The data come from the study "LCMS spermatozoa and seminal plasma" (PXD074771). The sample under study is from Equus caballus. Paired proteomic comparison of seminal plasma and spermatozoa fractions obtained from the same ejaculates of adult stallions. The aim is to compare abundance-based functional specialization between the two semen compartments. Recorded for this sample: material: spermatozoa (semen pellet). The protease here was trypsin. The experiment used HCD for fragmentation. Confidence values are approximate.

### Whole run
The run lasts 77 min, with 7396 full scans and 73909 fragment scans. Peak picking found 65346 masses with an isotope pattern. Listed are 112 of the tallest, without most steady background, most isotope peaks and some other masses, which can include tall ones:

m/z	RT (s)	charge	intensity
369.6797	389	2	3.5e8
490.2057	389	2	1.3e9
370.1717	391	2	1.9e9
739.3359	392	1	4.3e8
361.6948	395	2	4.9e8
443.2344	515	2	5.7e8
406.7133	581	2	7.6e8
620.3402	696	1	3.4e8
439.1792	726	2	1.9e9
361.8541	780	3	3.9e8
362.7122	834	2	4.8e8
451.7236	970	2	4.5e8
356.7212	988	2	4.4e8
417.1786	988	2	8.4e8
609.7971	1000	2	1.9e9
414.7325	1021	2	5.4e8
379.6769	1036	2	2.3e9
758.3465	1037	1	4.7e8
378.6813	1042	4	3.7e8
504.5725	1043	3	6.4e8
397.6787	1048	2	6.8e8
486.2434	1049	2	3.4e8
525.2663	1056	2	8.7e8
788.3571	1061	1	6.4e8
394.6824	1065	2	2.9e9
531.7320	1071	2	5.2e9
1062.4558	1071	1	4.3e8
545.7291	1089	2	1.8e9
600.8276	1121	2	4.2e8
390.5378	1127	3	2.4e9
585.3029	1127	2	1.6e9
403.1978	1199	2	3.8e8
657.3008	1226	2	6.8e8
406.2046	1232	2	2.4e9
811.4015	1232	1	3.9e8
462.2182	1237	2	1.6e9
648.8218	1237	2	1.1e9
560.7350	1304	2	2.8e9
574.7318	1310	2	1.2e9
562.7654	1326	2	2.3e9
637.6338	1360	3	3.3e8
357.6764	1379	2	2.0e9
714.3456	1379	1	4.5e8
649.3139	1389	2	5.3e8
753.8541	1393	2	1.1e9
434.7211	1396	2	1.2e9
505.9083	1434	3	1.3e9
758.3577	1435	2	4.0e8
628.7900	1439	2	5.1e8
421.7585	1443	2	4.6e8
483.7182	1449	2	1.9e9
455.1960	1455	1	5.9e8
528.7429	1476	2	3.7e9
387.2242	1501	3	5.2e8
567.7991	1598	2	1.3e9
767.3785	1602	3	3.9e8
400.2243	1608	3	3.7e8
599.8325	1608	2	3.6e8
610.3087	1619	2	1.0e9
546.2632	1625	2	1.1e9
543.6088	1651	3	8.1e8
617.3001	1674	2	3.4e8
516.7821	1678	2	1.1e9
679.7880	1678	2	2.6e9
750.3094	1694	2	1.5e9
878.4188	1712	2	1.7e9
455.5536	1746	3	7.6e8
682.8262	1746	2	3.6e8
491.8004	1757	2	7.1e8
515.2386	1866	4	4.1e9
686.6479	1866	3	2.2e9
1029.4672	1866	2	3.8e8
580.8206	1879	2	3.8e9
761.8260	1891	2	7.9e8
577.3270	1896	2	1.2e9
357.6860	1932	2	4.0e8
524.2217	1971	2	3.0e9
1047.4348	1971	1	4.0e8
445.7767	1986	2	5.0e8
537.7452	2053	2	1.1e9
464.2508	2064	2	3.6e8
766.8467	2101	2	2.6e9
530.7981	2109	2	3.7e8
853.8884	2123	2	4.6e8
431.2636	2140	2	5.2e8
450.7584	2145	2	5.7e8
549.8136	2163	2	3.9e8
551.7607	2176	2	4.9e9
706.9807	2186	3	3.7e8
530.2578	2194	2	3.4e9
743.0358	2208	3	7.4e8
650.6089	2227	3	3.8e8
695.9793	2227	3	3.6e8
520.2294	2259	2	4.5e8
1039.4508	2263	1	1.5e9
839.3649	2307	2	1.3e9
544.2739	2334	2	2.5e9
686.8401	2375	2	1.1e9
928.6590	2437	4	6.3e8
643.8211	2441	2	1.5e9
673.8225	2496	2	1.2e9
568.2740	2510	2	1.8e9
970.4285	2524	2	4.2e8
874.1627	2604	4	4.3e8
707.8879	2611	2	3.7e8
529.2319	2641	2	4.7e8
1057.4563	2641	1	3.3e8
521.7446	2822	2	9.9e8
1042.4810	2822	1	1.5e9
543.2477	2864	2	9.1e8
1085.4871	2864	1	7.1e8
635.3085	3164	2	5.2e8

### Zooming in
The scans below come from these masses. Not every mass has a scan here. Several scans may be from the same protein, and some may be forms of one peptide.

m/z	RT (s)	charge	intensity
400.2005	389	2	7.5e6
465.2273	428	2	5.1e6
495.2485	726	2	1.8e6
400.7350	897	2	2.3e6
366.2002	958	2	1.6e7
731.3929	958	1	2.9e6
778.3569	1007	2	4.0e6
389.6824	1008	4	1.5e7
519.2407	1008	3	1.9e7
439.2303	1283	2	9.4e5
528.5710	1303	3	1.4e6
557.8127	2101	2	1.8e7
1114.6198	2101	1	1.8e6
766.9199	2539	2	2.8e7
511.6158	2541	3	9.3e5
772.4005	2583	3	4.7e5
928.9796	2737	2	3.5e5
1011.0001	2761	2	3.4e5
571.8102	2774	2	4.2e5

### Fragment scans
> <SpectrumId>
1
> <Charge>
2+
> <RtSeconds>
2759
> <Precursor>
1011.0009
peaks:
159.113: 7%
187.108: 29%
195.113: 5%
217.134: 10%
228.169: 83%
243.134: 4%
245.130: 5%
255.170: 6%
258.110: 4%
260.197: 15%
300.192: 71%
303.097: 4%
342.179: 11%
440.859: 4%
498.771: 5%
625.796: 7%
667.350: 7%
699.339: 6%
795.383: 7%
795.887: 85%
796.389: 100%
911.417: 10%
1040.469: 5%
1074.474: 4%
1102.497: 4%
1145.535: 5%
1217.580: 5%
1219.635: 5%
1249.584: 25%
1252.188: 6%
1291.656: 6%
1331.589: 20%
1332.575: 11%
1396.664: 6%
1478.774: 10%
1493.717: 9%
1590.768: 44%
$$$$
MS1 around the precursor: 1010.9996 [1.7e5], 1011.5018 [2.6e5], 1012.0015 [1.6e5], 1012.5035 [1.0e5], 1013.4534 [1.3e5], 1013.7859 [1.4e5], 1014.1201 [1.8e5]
Labelled peaks:
* 260.197 = y2 +LK
* 795.383 = y7
* 1249.584 = y11
* 1396.664 = y12 +F
* 1493.717 = y13 +P
* 1590.768 = y14 +P
* 795.887 = y14^2
* 187.108 = b2 +SV
* 300.192 = b3 +L
* 159.113 = a2
* 195.113 = int(PP)
* 245.130 = int(LM)
* 258.110 = int(AAD)
* 342.179 = int(PPF)
* 699.339 = int(PFPIDE)
* 796.389 = y14^2 M+1
Putative IDs: {"SVLMPPFPIDEDYAADLK": "90%"}

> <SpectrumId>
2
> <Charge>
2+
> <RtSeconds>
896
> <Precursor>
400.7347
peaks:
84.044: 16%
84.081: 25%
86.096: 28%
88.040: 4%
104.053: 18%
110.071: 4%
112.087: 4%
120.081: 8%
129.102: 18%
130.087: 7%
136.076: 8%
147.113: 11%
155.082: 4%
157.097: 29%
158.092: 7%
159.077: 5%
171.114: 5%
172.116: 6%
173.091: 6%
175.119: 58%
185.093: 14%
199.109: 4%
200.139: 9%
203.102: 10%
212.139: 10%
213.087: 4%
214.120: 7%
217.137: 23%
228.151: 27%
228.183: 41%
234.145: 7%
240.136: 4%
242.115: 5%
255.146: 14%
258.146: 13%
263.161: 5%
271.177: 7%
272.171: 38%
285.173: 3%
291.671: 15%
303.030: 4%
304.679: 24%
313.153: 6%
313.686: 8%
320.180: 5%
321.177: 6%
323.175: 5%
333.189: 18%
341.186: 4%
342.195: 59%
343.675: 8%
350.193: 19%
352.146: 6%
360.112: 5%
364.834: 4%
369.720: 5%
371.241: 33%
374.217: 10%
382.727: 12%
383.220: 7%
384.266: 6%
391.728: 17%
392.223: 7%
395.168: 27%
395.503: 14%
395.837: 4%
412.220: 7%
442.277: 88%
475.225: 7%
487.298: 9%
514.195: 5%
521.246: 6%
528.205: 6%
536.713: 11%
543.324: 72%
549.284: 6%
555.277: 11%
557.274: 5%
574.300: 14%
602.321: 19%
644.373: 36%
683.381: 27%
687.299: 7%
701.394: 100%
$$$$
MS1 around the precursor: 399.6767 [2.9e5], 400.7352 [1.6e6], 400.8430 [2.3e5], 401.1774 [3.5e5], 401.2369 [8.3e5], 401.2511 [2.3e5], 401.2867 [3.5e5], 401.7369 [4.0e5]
Labelled peaks:
* 175.119 = y1 +R
* 272.171 = y2 +P
* 371.241 = y3 +V
* 442.277 = y4 +A
* 543.324 = y5 +T
* 644.373 = y6 +T
* 701.394 = y7 +G
* 157.097 = b2 +VG
* 258.146 = b3 +T
* 158.092 = y1-17
* 255.146 = y2-17
* 263.161 = y5-18^2
* 313.686 = y6-18^2
* 683.381 = y7-18
* 342.195 = y7-18^2
* 240.136 = b3-18
* 341.186 = b4-18
* 412.220 = b5-18
* 129.102 = a2
* 391.728 = precursor-18^2
* 392.223 = precursor-17^2
* 155.082 = int(TA-18)
* 159.077 = int(GT)
* 171.114 = int(AV)
* 173.091 = int(TA)
* 185.093 = int(TT-18)
* 203.102 = int(TT)
* 112.087 = immonium R-17
Putative IDs: {"VGTTAVPR": "99%"}

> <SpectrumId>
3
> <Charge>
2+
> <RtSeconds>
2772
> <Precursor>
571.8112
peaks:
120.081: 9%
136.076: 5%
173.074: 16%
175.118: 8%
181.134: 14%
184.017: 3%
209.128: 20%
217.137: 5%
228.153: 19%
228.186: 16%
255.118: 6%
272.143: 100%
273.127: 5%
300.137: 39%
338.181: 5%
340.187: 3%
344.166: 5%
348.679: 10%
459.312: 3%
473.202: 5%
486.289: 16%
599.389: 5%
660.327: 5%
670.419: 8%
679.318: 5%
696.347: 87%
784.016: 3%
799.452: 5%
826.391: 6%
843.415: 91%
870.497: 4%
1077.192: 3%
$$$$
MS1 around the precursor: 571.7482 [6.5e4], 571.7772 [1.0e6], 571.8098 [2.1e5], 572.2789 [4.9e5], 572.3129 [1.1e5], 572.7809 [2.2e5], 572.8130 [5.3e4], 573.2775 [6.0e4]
Labelled peaks:
* 486.289 = y4
* 670.419 = y6 +AL
* 799.452 = y7 +E
* 870.497 = y8 +A
* 273.127 = b2 +[+27.9949]-MI
* 344.166 = b3 +A
* 473.202 = b4 +E
* 255.118 = b2-18
Putative IDs: {"[+27.9949]-MIAEALPELK": "40%"}

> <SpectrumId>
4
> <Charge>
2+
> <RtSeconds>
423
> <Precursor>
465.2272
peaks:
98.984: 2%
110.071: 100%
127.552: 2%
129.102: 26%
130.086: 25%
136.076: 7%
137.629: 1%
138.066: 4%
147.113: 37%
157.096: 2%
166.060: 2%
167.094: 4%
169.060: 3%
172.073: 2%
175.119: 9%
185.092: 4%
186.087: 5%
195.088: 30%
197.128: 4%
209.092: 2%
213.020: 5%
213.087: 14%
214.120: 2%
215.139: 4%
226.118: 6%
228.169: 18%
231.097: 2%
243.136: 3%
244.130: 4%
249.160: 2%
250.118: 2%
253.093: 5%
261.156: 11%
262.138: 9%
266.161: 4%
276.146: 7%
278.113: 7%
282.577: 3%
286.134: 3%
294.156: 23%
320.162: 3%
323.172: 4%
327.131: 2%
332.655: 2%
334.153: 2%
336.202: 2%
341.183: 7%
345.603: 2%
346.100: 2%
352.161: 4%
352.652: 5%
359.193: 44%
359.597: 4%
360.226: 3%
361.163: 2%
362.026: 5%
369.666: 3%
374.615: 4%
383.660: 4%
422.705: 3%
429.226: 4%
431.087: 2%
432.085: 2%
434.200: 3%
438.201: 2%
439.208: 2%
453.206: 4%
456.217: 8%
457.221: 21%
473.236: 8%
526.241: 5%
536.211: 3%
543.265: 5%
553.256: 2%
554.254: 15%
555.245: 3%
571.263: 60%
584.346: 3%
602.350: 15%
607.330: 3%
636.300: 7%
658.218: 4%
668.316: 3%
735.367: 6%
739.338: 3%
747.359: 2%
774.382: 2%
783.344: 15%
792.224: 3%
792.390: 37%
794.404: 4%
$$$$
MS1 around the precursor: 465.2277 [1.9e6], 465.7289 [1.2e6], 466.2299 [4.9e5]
Labelled peaks:
* 147.113 = y1 +K
* 262.138 = y2 +D
* 359.193 = y3 +P
* 473.236 = y4 +N
* 636.300 = y5 +Y
* 735.367 = y6 +V
* 792.390 = y7 +G
* 195.088 = b2 +HG
* 294.156 = b3 +V
* 457.221 = b4 +Y
* 571.263 = b5 +N
* 286.134 = b5^2
* 668.316 = b6 +P
* 783.344 = b7 +D
* 129.102 = y1-18
* 130.086 = y1-17
* 244.130 = y2-18
* 341.183 = y3-18
* 774.382 = y7-18
* 276.146 = b3-18
* 439.208 = b4-18
* 553.256 = b5-18
* 383.660 = b7-17^2
* 167.094 = a2
* 266.161 = a3
* 429.226 = a4
* 543.265 = a5
* 157.096 = int(GV)
* 185.092 = int(PD-28)
* 213.087 = int(PD)
* 250.118 = int(YN-28)
* 278.113 = int(YN)
* 320.162 = int(GVY)
* 327.131 = int(NPD)
* 434.200 = int(GVYN)
* 110.071 = immonium H
* 136.076 = immonium Y
Putative IDs: {"HGVYNPDK": "99%"}

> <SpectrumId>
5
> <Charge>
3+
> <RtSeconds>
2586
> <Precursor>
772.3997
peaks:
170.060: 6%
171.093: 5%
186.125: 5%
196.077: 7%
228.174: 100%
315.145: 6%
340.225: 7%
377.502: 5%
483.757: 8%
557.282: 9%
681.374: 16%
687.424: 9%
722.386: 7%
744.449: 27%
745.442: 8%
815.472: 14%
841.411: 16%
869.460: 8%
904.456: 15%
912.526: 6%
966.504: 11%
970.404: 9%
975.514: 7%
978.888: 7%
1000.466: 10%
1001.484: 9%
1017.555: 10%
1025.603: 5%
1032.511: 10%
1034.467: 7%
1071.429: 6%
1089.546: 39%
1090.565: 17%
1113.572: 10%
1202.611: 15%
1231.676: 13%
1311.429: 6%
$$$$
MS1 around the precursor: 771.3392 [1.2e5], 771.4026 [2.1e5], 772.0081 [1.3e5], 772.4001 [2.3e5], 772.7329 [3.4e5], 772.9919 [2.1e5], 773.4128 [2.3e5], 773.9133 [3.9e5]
Labelled peaks:
* 687.424 = y7
* 744.449 = y8 +G
* 815.472 = y9 +A
* 975.514 = y10 +C[+57.0215]
* 1032.511 = y11 +G
* 1089.546 = y12 +G
* 1202.611 = y13 +I
* 186.125 = b2 +GK
* 1000.466 = b9
* 1113.572 = b10 +L
* 557.282 = b10^2
Putative IDs: {"GKPDDPLNYLIGGC[+57.0215]AGGLTLGAR": "90%"}

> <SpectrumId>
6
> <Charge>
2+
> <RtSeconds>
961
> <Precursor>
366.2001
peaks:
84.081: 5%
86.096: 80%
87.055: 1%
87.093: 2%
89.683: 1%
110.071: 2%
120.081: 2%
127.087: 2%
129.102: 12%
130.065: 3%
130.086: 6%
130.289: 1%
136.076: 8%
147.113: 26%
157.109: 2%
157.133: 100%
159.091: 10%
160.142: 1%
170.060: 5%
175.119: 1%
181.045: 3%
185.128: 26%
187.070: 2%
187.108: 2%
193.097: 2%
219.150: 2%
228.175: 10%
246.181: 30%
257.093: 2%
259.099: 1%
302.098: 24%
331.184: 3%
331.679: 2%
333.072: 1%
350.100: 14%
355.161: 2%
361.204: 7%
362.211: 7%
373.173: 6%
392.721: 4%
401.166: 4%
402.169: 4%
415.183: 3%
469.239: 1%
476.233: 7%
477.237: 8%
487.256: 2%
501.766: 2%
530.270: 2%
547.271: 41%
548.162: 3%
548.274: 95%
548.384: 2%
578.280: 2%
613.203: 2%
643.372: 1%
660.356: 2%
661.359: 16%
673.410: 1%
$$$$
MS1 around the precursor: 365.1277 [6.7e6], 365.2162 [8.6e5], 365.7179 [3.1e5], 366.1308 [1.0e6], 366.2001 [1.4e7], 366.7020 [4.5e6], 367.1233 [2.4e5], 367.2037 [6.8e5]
Labelled peaks:
* 147.113 = y1 +K
* 246.181 = y2 +V
* 361.204 = y3 +D
* 476.233 = y4 +D
* 547.271 = y5 +A
* 660.356 = y6 +L
* 185.128 = b2 +AL
* 129.102 = y1-18
* 130.086 = y1-17
* 157.133 = a2
* 187.070 = int(AD)
* 302.098 = int(ADD)
* 401.166 = int(ADDV)
* 415.183 = int(LADD)
* 84.081 = immonium K-17
* 86.096 = immonium L/I
Putative IDs: {"ALADDVK": "99%"}

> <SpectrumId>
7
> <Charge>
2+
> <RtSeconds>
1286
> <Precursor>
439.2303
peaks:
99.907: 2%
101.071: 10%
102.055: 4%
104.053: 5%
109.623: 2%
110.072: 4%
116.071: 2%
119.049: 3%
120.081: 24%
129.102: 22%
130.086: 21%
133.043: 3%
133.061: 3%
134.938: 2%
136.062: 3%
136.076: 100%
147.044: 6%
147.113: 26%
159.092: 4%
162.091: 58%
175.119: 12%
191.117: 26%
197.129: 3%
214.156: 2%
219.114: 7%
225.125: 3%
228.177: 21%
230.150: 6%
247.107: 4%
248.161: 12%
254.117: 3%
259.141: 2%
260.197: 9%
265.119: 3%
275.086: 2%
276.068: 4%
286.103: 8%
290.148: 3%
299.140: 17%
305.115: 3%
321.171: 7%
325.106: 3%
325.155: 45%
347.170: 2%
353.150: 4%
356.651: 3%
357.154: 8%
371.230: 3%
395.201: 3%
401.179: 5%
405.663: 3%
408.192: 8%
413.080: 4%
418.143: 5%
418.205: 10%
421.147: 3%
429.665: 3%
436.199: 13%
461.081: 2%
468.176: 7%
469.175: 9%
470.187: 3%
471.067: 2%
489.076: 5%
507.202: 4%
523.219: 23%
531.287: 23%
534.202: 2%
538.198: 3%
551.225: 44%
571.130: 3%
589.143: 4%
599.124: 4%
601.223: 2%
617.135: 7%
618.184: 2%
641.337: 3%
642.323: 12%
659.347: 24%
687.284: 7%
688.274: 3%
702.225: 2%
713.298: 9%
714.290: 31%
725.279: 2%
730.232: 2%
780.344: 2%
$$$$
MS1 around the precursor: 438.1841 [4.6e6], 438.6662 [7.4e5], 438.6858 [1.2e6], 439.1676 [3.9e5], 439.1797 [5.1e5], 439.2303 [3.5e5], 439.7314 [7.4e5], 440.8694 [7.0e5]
Labelled peaks:
* 175.119 = y1 +R
* 290.148 = y2 +D
* 418.205 = y3 +Q
* 531.287 = y4 +L
* 659.347 = y5 +Q
* 219.114 = b2 +AF
* 347.170 = b3 +Q
* 401.179 = y3-17
* 641.337 = y5-18
* 642.323 = y5-17
* 321.171 = y5-18^2
* 395.201 = y6-17^2
* 191.117 = a2
* 101.071 = immonium Q
* 120.081 = immonium F
Putative IDs: {"AFQLQDR": "98%"}

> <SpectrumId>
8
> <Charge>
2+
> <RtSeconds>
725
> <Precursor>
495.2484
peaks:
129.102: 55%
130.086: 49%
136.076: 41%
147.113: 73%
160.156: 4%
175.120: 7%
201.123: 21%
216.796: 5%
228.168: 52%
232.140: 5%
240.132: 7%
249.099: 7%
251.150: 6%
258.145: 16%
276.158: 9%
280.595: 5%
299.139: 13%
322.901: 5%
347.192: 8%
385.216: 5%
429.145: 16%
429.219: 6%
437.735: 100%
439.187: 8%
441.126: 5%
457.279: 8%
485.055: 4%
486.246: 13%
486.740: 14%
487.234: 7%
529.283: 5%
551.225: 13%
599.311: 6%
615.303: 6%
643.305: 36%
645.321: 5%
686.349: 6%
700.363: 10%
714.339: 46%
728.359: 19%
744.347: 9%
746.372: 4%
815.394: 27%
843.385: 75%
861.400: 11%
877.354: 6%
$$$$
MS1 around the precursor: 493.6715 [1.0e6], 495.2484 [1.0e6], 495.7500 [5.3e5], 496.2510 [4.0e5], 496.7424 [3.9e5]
Labelled peaks: none made
Putative IDs: none found

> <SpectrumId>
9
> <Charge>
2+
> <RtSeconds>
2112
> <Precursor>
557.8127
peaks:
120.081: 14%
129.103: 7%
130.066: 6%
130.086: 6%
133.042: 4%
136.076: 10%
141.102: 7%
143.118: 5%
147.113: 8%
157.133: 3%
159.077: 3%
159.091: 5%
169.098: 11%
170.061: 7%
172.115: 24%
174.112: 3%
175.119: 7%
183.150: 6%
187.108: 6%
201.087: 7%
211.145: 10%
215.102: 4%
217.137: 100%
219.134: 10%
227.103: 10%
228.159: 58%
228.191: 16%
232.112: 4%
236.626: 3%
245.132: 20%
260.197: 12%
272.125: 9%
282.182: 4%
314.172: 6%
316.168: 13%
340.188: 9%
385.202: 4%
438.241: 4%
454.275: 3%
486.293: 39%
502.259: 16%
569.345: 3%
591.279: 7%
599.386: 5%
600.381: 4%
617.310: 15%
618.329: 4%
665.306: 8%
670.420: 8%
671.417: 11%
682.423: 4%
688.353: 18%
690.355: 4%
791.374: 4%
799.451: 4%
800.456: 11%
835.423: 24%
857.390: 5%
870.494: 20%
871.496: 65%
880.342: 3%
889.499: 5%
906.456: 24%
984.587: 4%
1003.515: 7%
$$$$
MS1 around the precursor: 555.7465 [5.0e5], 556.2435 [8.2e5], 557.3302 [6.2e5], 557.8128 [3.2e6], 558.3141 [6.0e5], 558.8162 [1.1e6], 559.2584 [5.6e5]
Labelled peaks:
* 147.113 = y1 +K
* 260.197 = y2 +L
* 486.293 = y4 +PE
* 670.420 = y6 +AL
* 799.451 = y7 +E
* 870.494 = y8 +A
* 245.132 = b2 +MI
* 316.168 = b3 +A
* 129.103 = y1-18
* 130.086 = y1-17
* 217.137 = a2
* 272.125 = int(AEA)
* 282.182 = int(ALP)
* 314.172 = int(IAE)
* 340.188 = int(LPE)
Putative IDs: {"MIAEALPELK": "99%"}

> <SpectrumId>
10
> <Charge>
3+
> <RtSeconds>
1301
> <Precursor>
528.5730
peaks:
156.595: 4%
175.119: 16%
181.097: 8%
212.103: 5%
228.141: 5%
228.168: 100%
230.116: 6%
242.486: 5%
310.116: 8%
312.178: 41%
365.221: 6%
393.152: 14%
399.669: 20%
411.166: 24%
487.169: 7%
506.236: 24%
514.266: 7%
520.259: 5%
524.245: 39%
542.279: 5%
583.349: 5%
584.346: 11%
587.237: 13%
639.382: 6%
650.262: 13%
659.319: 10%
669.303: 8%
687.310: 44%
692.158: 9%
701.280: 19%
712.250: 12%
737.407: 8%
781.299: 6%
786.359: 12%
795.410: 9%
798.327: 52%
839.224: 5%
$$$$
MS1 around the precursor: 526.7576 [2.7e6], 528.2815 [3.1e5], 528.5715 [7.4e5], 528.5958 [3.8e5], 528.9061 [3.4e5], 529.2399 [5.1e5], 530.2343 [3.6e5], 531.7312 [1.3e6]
Labelled peaks:
* 175.119 = y1 +R
* 312.178 = y2 +H
* 156.595 = y2^2
* 587.237 = y4 +C[+57.0215]D
* 701.280 = y5 +N
* 798.327 = y6 +P
* 399.669 = y6^2
* 310.116 = b3 +[+27.9949]-GSH
* 411.166 = b4 +T
* 524.245 = b5 +L
* 687.310 = b6 +Y
* 781.299 = y6-17
* 393.152 = b4-18
* 506.236 = b5-18
* 669.303 = b6-18
* 659.319 = a6
* 212.103 = int(PN)
Putative IDs: {"[+27.9949]-GSHTLYVPNC[+57.0215]DHR": "85%"}

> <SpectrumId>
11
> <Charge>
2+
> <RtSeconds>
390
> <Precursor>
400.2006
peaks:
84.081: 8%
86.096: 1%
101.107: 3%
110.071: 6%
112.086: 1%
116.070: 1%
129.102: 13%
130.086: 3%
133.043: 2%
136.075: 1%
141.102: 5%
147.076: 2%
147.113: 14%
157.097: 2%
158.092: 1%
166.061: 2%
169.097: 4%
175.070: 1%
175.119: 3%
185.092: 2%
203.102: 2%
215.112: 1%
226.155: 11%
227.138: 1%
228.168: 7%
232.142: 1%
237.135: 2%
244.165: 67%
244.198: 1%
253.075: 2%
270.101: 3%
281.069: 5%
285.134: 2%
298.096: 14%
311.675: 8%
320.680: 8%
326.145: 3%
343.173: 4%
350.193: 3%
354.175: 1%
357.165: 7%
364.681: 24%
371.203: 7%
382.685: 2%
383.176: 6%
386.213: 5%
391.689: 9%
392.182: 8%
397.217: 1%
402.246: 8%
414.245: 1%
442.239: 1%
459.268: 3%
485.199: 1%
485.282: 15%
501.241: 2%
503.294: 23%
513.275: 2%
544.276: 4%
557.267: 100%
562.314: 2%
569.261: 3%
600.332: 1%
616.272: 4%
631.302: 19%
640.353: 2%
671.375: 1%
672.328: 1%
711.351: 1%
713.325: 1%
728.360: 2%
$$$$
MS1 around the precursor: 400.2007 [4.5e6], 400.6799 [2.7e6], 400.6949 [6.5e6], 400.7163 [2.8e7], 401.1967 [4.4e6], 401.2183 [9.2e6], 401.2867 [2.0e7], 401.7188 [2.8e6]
Labelled peaks:
* 147.113 = y1 +K
* 244.165 = y2 +P
* 544.276 = y5 +GEN
* 631.302 = y6 +S
* 728.360 = y7 +P
* 364.681 = y7^2
* 169.097 = b2 +AP
* 129.102 = y1-18
* 130.086 = y1-17
* 226.155 = y2-18
* 227.138 = y2-17
* 141.102 = a2
* 391.689 = precursor-17^2
* 485.199 = int(PSGEN)
* 84.081 = immonium K-17
* 101.107 = immonium K
Putative IDs: {"APSGENPK": "99%"}

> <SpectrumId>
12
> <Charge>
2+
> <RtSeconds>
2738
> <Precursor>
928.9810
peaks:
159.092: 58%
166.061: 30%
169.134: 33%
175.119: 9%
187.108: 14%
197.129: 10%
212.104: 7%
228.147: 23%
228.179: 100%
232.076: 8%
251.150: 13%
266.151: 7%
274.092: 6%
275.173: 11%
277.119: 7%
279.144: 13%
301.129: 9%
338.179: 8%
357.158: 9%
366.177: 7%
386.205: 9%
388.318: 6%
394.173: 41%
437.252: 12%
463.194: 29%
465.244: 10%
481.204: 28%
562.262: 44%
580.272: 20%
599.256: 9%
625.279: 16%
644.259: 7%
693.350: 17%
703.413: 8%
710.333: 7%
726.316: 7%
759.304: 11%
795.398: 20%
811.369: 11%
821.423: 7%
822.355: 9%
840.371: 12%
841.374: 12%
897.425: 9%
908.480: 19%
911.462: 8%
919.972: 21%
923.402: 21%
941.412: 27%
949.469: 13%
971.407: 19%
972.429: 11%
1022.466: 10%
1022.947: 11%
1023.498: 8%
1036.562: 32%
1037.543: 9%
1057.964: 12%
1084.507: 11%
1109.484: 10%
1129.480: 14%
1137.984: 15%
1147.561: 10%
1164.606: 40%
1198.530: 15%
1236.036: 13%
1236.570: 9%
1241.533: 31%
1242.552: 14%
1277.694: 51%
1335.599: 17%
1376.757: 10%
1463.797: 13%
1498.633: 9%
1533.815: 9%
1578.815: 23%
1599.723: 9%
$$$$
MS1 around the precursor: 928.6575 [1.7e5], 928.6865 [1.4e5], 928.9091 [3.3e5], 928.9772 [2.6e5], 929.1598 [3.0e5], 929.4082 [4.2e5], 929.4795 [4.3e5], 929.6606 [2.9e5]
Labelled peaks:
* 175.119 = y1 +R
* 338.179 = y2 +Y
* 437.252 = y3 +V
* 795.398 = y6 +QTE
* 908.480 = y7 +L
* 1036.562 = y8 +Q
* 1164.606 = y9 +Q
* 1277.694 = y10 +L
* 1376.757 = y11 +V
* 1463.797 = y12 +S
* 1578.815 = y13 +D
* 166.061 = b1 +[+27.9949]-H
* 279.144 = b2 +L
* 394.173 = b3 +D
* 481.204 = b4 +S
* 580.272 = b5 +V
* 693.350 = b6 +L
* 821.423 = b7 +Q
* 949.469 = b8 +Q
* 1147.561 = y9-17
* 463.194 = b4-18
* 562.262 = b5-18
* 251.150 = a2
* 366.177 = a3
* 919.972 = precursor-18^2
* 187.108 = int(SV)
Putative IDs: {"[+27.9949]-HLDSVLQQLQTEVYR": "90%"}

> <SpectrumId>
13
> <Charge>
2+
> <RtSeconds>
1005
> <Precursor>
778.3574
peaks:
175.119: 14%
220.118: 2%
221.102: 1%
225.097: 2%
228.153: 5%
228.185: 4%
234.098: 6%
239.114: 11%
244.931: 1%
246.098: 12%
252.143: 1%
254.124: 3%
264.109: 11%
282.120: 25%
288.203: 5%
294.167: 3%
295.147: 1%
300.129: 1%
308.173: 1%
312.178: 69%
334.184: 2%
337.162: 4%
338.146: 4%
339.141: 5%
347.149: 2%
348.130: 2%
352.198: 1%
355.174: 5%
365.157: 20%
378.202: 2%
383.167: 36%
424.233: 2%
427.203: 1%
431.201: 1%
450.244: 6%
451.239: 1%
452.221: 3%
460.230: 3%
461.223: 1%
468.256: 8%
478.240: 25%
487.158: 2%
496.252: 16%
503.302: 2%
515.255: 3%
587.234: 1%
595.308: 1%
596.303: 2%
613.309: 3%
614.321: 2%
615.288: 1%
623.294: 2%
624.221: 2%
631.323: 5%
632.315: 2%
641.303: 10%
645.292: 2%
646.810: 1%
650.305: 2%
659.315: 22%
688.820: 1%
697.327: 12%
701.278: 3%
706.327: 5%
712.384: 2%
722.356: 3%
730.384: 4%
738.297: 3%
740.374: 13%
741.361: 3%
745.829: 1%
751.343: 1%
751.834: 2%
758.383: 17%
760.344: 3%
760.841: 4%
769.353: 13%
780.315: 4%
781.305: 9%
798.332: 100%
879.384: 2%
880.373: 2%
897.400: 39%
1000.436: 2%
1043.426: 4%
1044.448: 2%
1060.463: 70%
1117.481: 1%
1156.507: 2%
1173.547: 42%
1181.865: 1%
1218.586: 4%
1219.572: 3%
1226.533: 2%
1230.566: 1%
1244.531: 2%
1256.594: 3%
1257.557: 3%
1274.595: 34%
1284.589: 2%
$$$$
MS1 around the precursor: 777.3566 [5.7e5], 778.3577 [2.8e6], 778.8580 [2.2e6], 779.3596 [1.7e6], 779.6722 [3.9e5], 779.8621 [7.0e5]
Against scan 10, the neutral mass is about 28.00 Da lighter. The peaks in common include that scan's y1, y2, y4, y5 and y6. Shifted by that mass: that scan's b3 to 282.120, b4 to 383.167, b5 to 496.252, b6 to 659.315.
Labelled peaks:
* 175.119 = y1 +R
* 312.178 = y2 +H
* 427.203 = y3 +D
* 587.234 = y4 +C[+57.0215]
* 701.278 = y5 +N
* 798.332 = y6 +P
* 897.400 = y7 +V
* 1060.463 = y8 +Y
* 1173.547 = y9 +L
* 1274.595 = y10 +T
* 706.327 = y11^2 +H
* 282.120 = b3 +GSH
* 383.167 = b4 +T
* 496.252 = b5 +L
* 659.315 = b6 +Y
* 758.383 = b7 +V
* 1244.531 = b11
* 294.167 = y2-18
* 780.315 = y6-18
* 781.305 = y6-17
* 879.384 = y7-18
* 880.373 = y7-17
* 1256.594 = y10-18
* 1257.557 = y10-17
* 697.327 = y11-18^2
* 264.109 = b3-18
* 365.157 = b4-18
* 478.240 = b5-18
* 641.303 = b6-18
* 740.374 = b7-18
* 1226.533 = b11-18
* 254.124 = a3
* 355.174 = a4
* 468.256 = a5
* 631.323 = a6
* 730.384 = a7
* 769.353 = precursor-18^2
* 221.102 = int(HT-18)
* 225.097 = int(SH)
* 239.114 = int(HT)
* 352.198 = int(HTL)
* 378.202 = int(TLY)
* 487.158 = int(PNC[+57.0215]D)
* 624.221 = int(PNC[+57.0215]DH)
Putative IDs: {"GSHTLYVPNC[+57.0215]DHR": "99%"}

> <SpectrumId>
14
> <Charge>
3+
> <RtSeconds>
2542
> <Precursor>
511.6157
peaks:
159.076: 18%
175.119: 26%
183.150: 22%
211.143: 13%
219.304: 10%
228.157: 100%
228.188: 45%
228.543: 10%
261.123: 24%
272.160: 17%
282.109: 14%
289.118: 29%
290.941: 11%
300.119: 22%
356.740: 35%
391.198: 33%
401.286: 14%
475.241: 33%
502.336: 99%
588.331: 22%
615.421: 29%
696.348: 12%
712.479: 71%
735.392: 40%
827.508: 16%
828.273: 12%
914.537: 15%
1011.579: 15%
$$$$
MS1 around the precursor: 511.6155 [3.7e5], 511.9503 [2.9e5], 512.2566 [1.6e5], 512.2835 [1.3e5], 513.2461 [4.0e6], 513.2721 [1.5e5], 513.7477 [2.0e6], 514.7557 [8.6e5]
Labelled peaks:
* 175.119 = y1 +R
* 401.286 = y3 +LL
* 502.336 = y4 +T
* 615.421 = y5 +L
* 712.479 = y6 +P
* 356.740 = y6^2
* 827.508 = y7 +D
* 914.537 = y8 +S
* 1011.579 = y9 +P
* 159.076 = b2 +SA
* 272.160 = b3 +L
* 183.150 = int(PL-28)
* 211.143 = int(PL)
* 282.109 = int(PSD-18)
* 300.119 = int(PSD)
Putative IDs: {"SALYSPSDPLTLLR": "99%"}

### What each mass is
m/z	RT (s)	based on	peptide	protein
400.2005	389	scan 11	APSGENPK	IGFBP6
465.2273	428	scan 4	HGVYNPDK	MDH2
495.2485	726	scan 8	no label	-
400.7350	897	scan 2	VGTTAVPR	PPEF1
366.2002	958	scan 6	ALADDVK	QSOX1
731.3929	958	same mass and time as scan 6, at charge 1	ALADDVK	QSOX1
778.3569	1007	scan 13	GSHTLYVPNC[+57.0215]DHR	IGFBP6
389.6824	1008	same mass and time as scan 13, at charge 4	GSHTLYVPNC[+57.0215]DHR	IGFBP6
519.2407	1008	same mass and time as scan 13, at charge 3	GSHTLYVPNC[+57.0215]DHR	IGFBP6
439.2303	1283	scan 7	AFQLQDR	PPEF1
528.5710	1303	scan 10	[+27.9949]-GSHTLYVPNC[+57.0215]DHR	IGFBP6
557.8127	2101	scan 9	MIAEALPELK	MDH2
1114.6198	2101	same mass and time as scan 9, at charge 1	MIAEALPELK	MDH2
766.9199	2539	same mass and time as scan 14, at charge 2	SALYSPSDPLTLLR	QSOX1
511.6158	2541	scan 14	SALYSPSDPLTLLR	QSOX1
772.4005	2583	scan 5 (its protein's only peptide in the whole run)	GKPDDPLNYLIGGC[+57.0215]AGGLTLGAR	NADH dehydrogenase [ubiquinone] 1 alpha subcomplex subunit 11 (A0A9L0RV09) (rests on one peptide)
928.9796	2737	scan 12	[+27.9949]-HLDSVLQQLQTEVYR	IGFBP6
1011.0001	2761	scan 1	SVLMPPFPIDEDYAADLK	PPEF1
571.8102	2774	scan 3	[+27.9949]-MIAEALPELK (only a guess)	MDH2, if the peptide is right

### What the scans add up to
- Scans 1, 2 and 7: 3 peptides of Serine/threonine-protein phosphatase with EF-hands (PPEF1, A0A9L0S9S7). These scans cover residues 309-326, 329-336 and 491-497 of its 652 residues.
- Scans 4 and 9: 2 peptides of Malate dehydrogenase (MDH2, F6TYW4). These scans cover residues 158-165 and 315-324 of its 338 residues. Scan 3 may belong here too.
- Scans 6 and 14: 2 peptides of Sulfhydryl oxidase (QSOX1, A0A9L0RP87). These scans cover residues 32-45 and 81-87 of its 711 residues.
- Scans 10, 11, 12 and 13: 3 peptides of Insulin-like growth factor-binding protein 6 (IGFBP6, A0A9L0RQ35). These scans cover residues 138-145 and 193-220 of its 267 residues.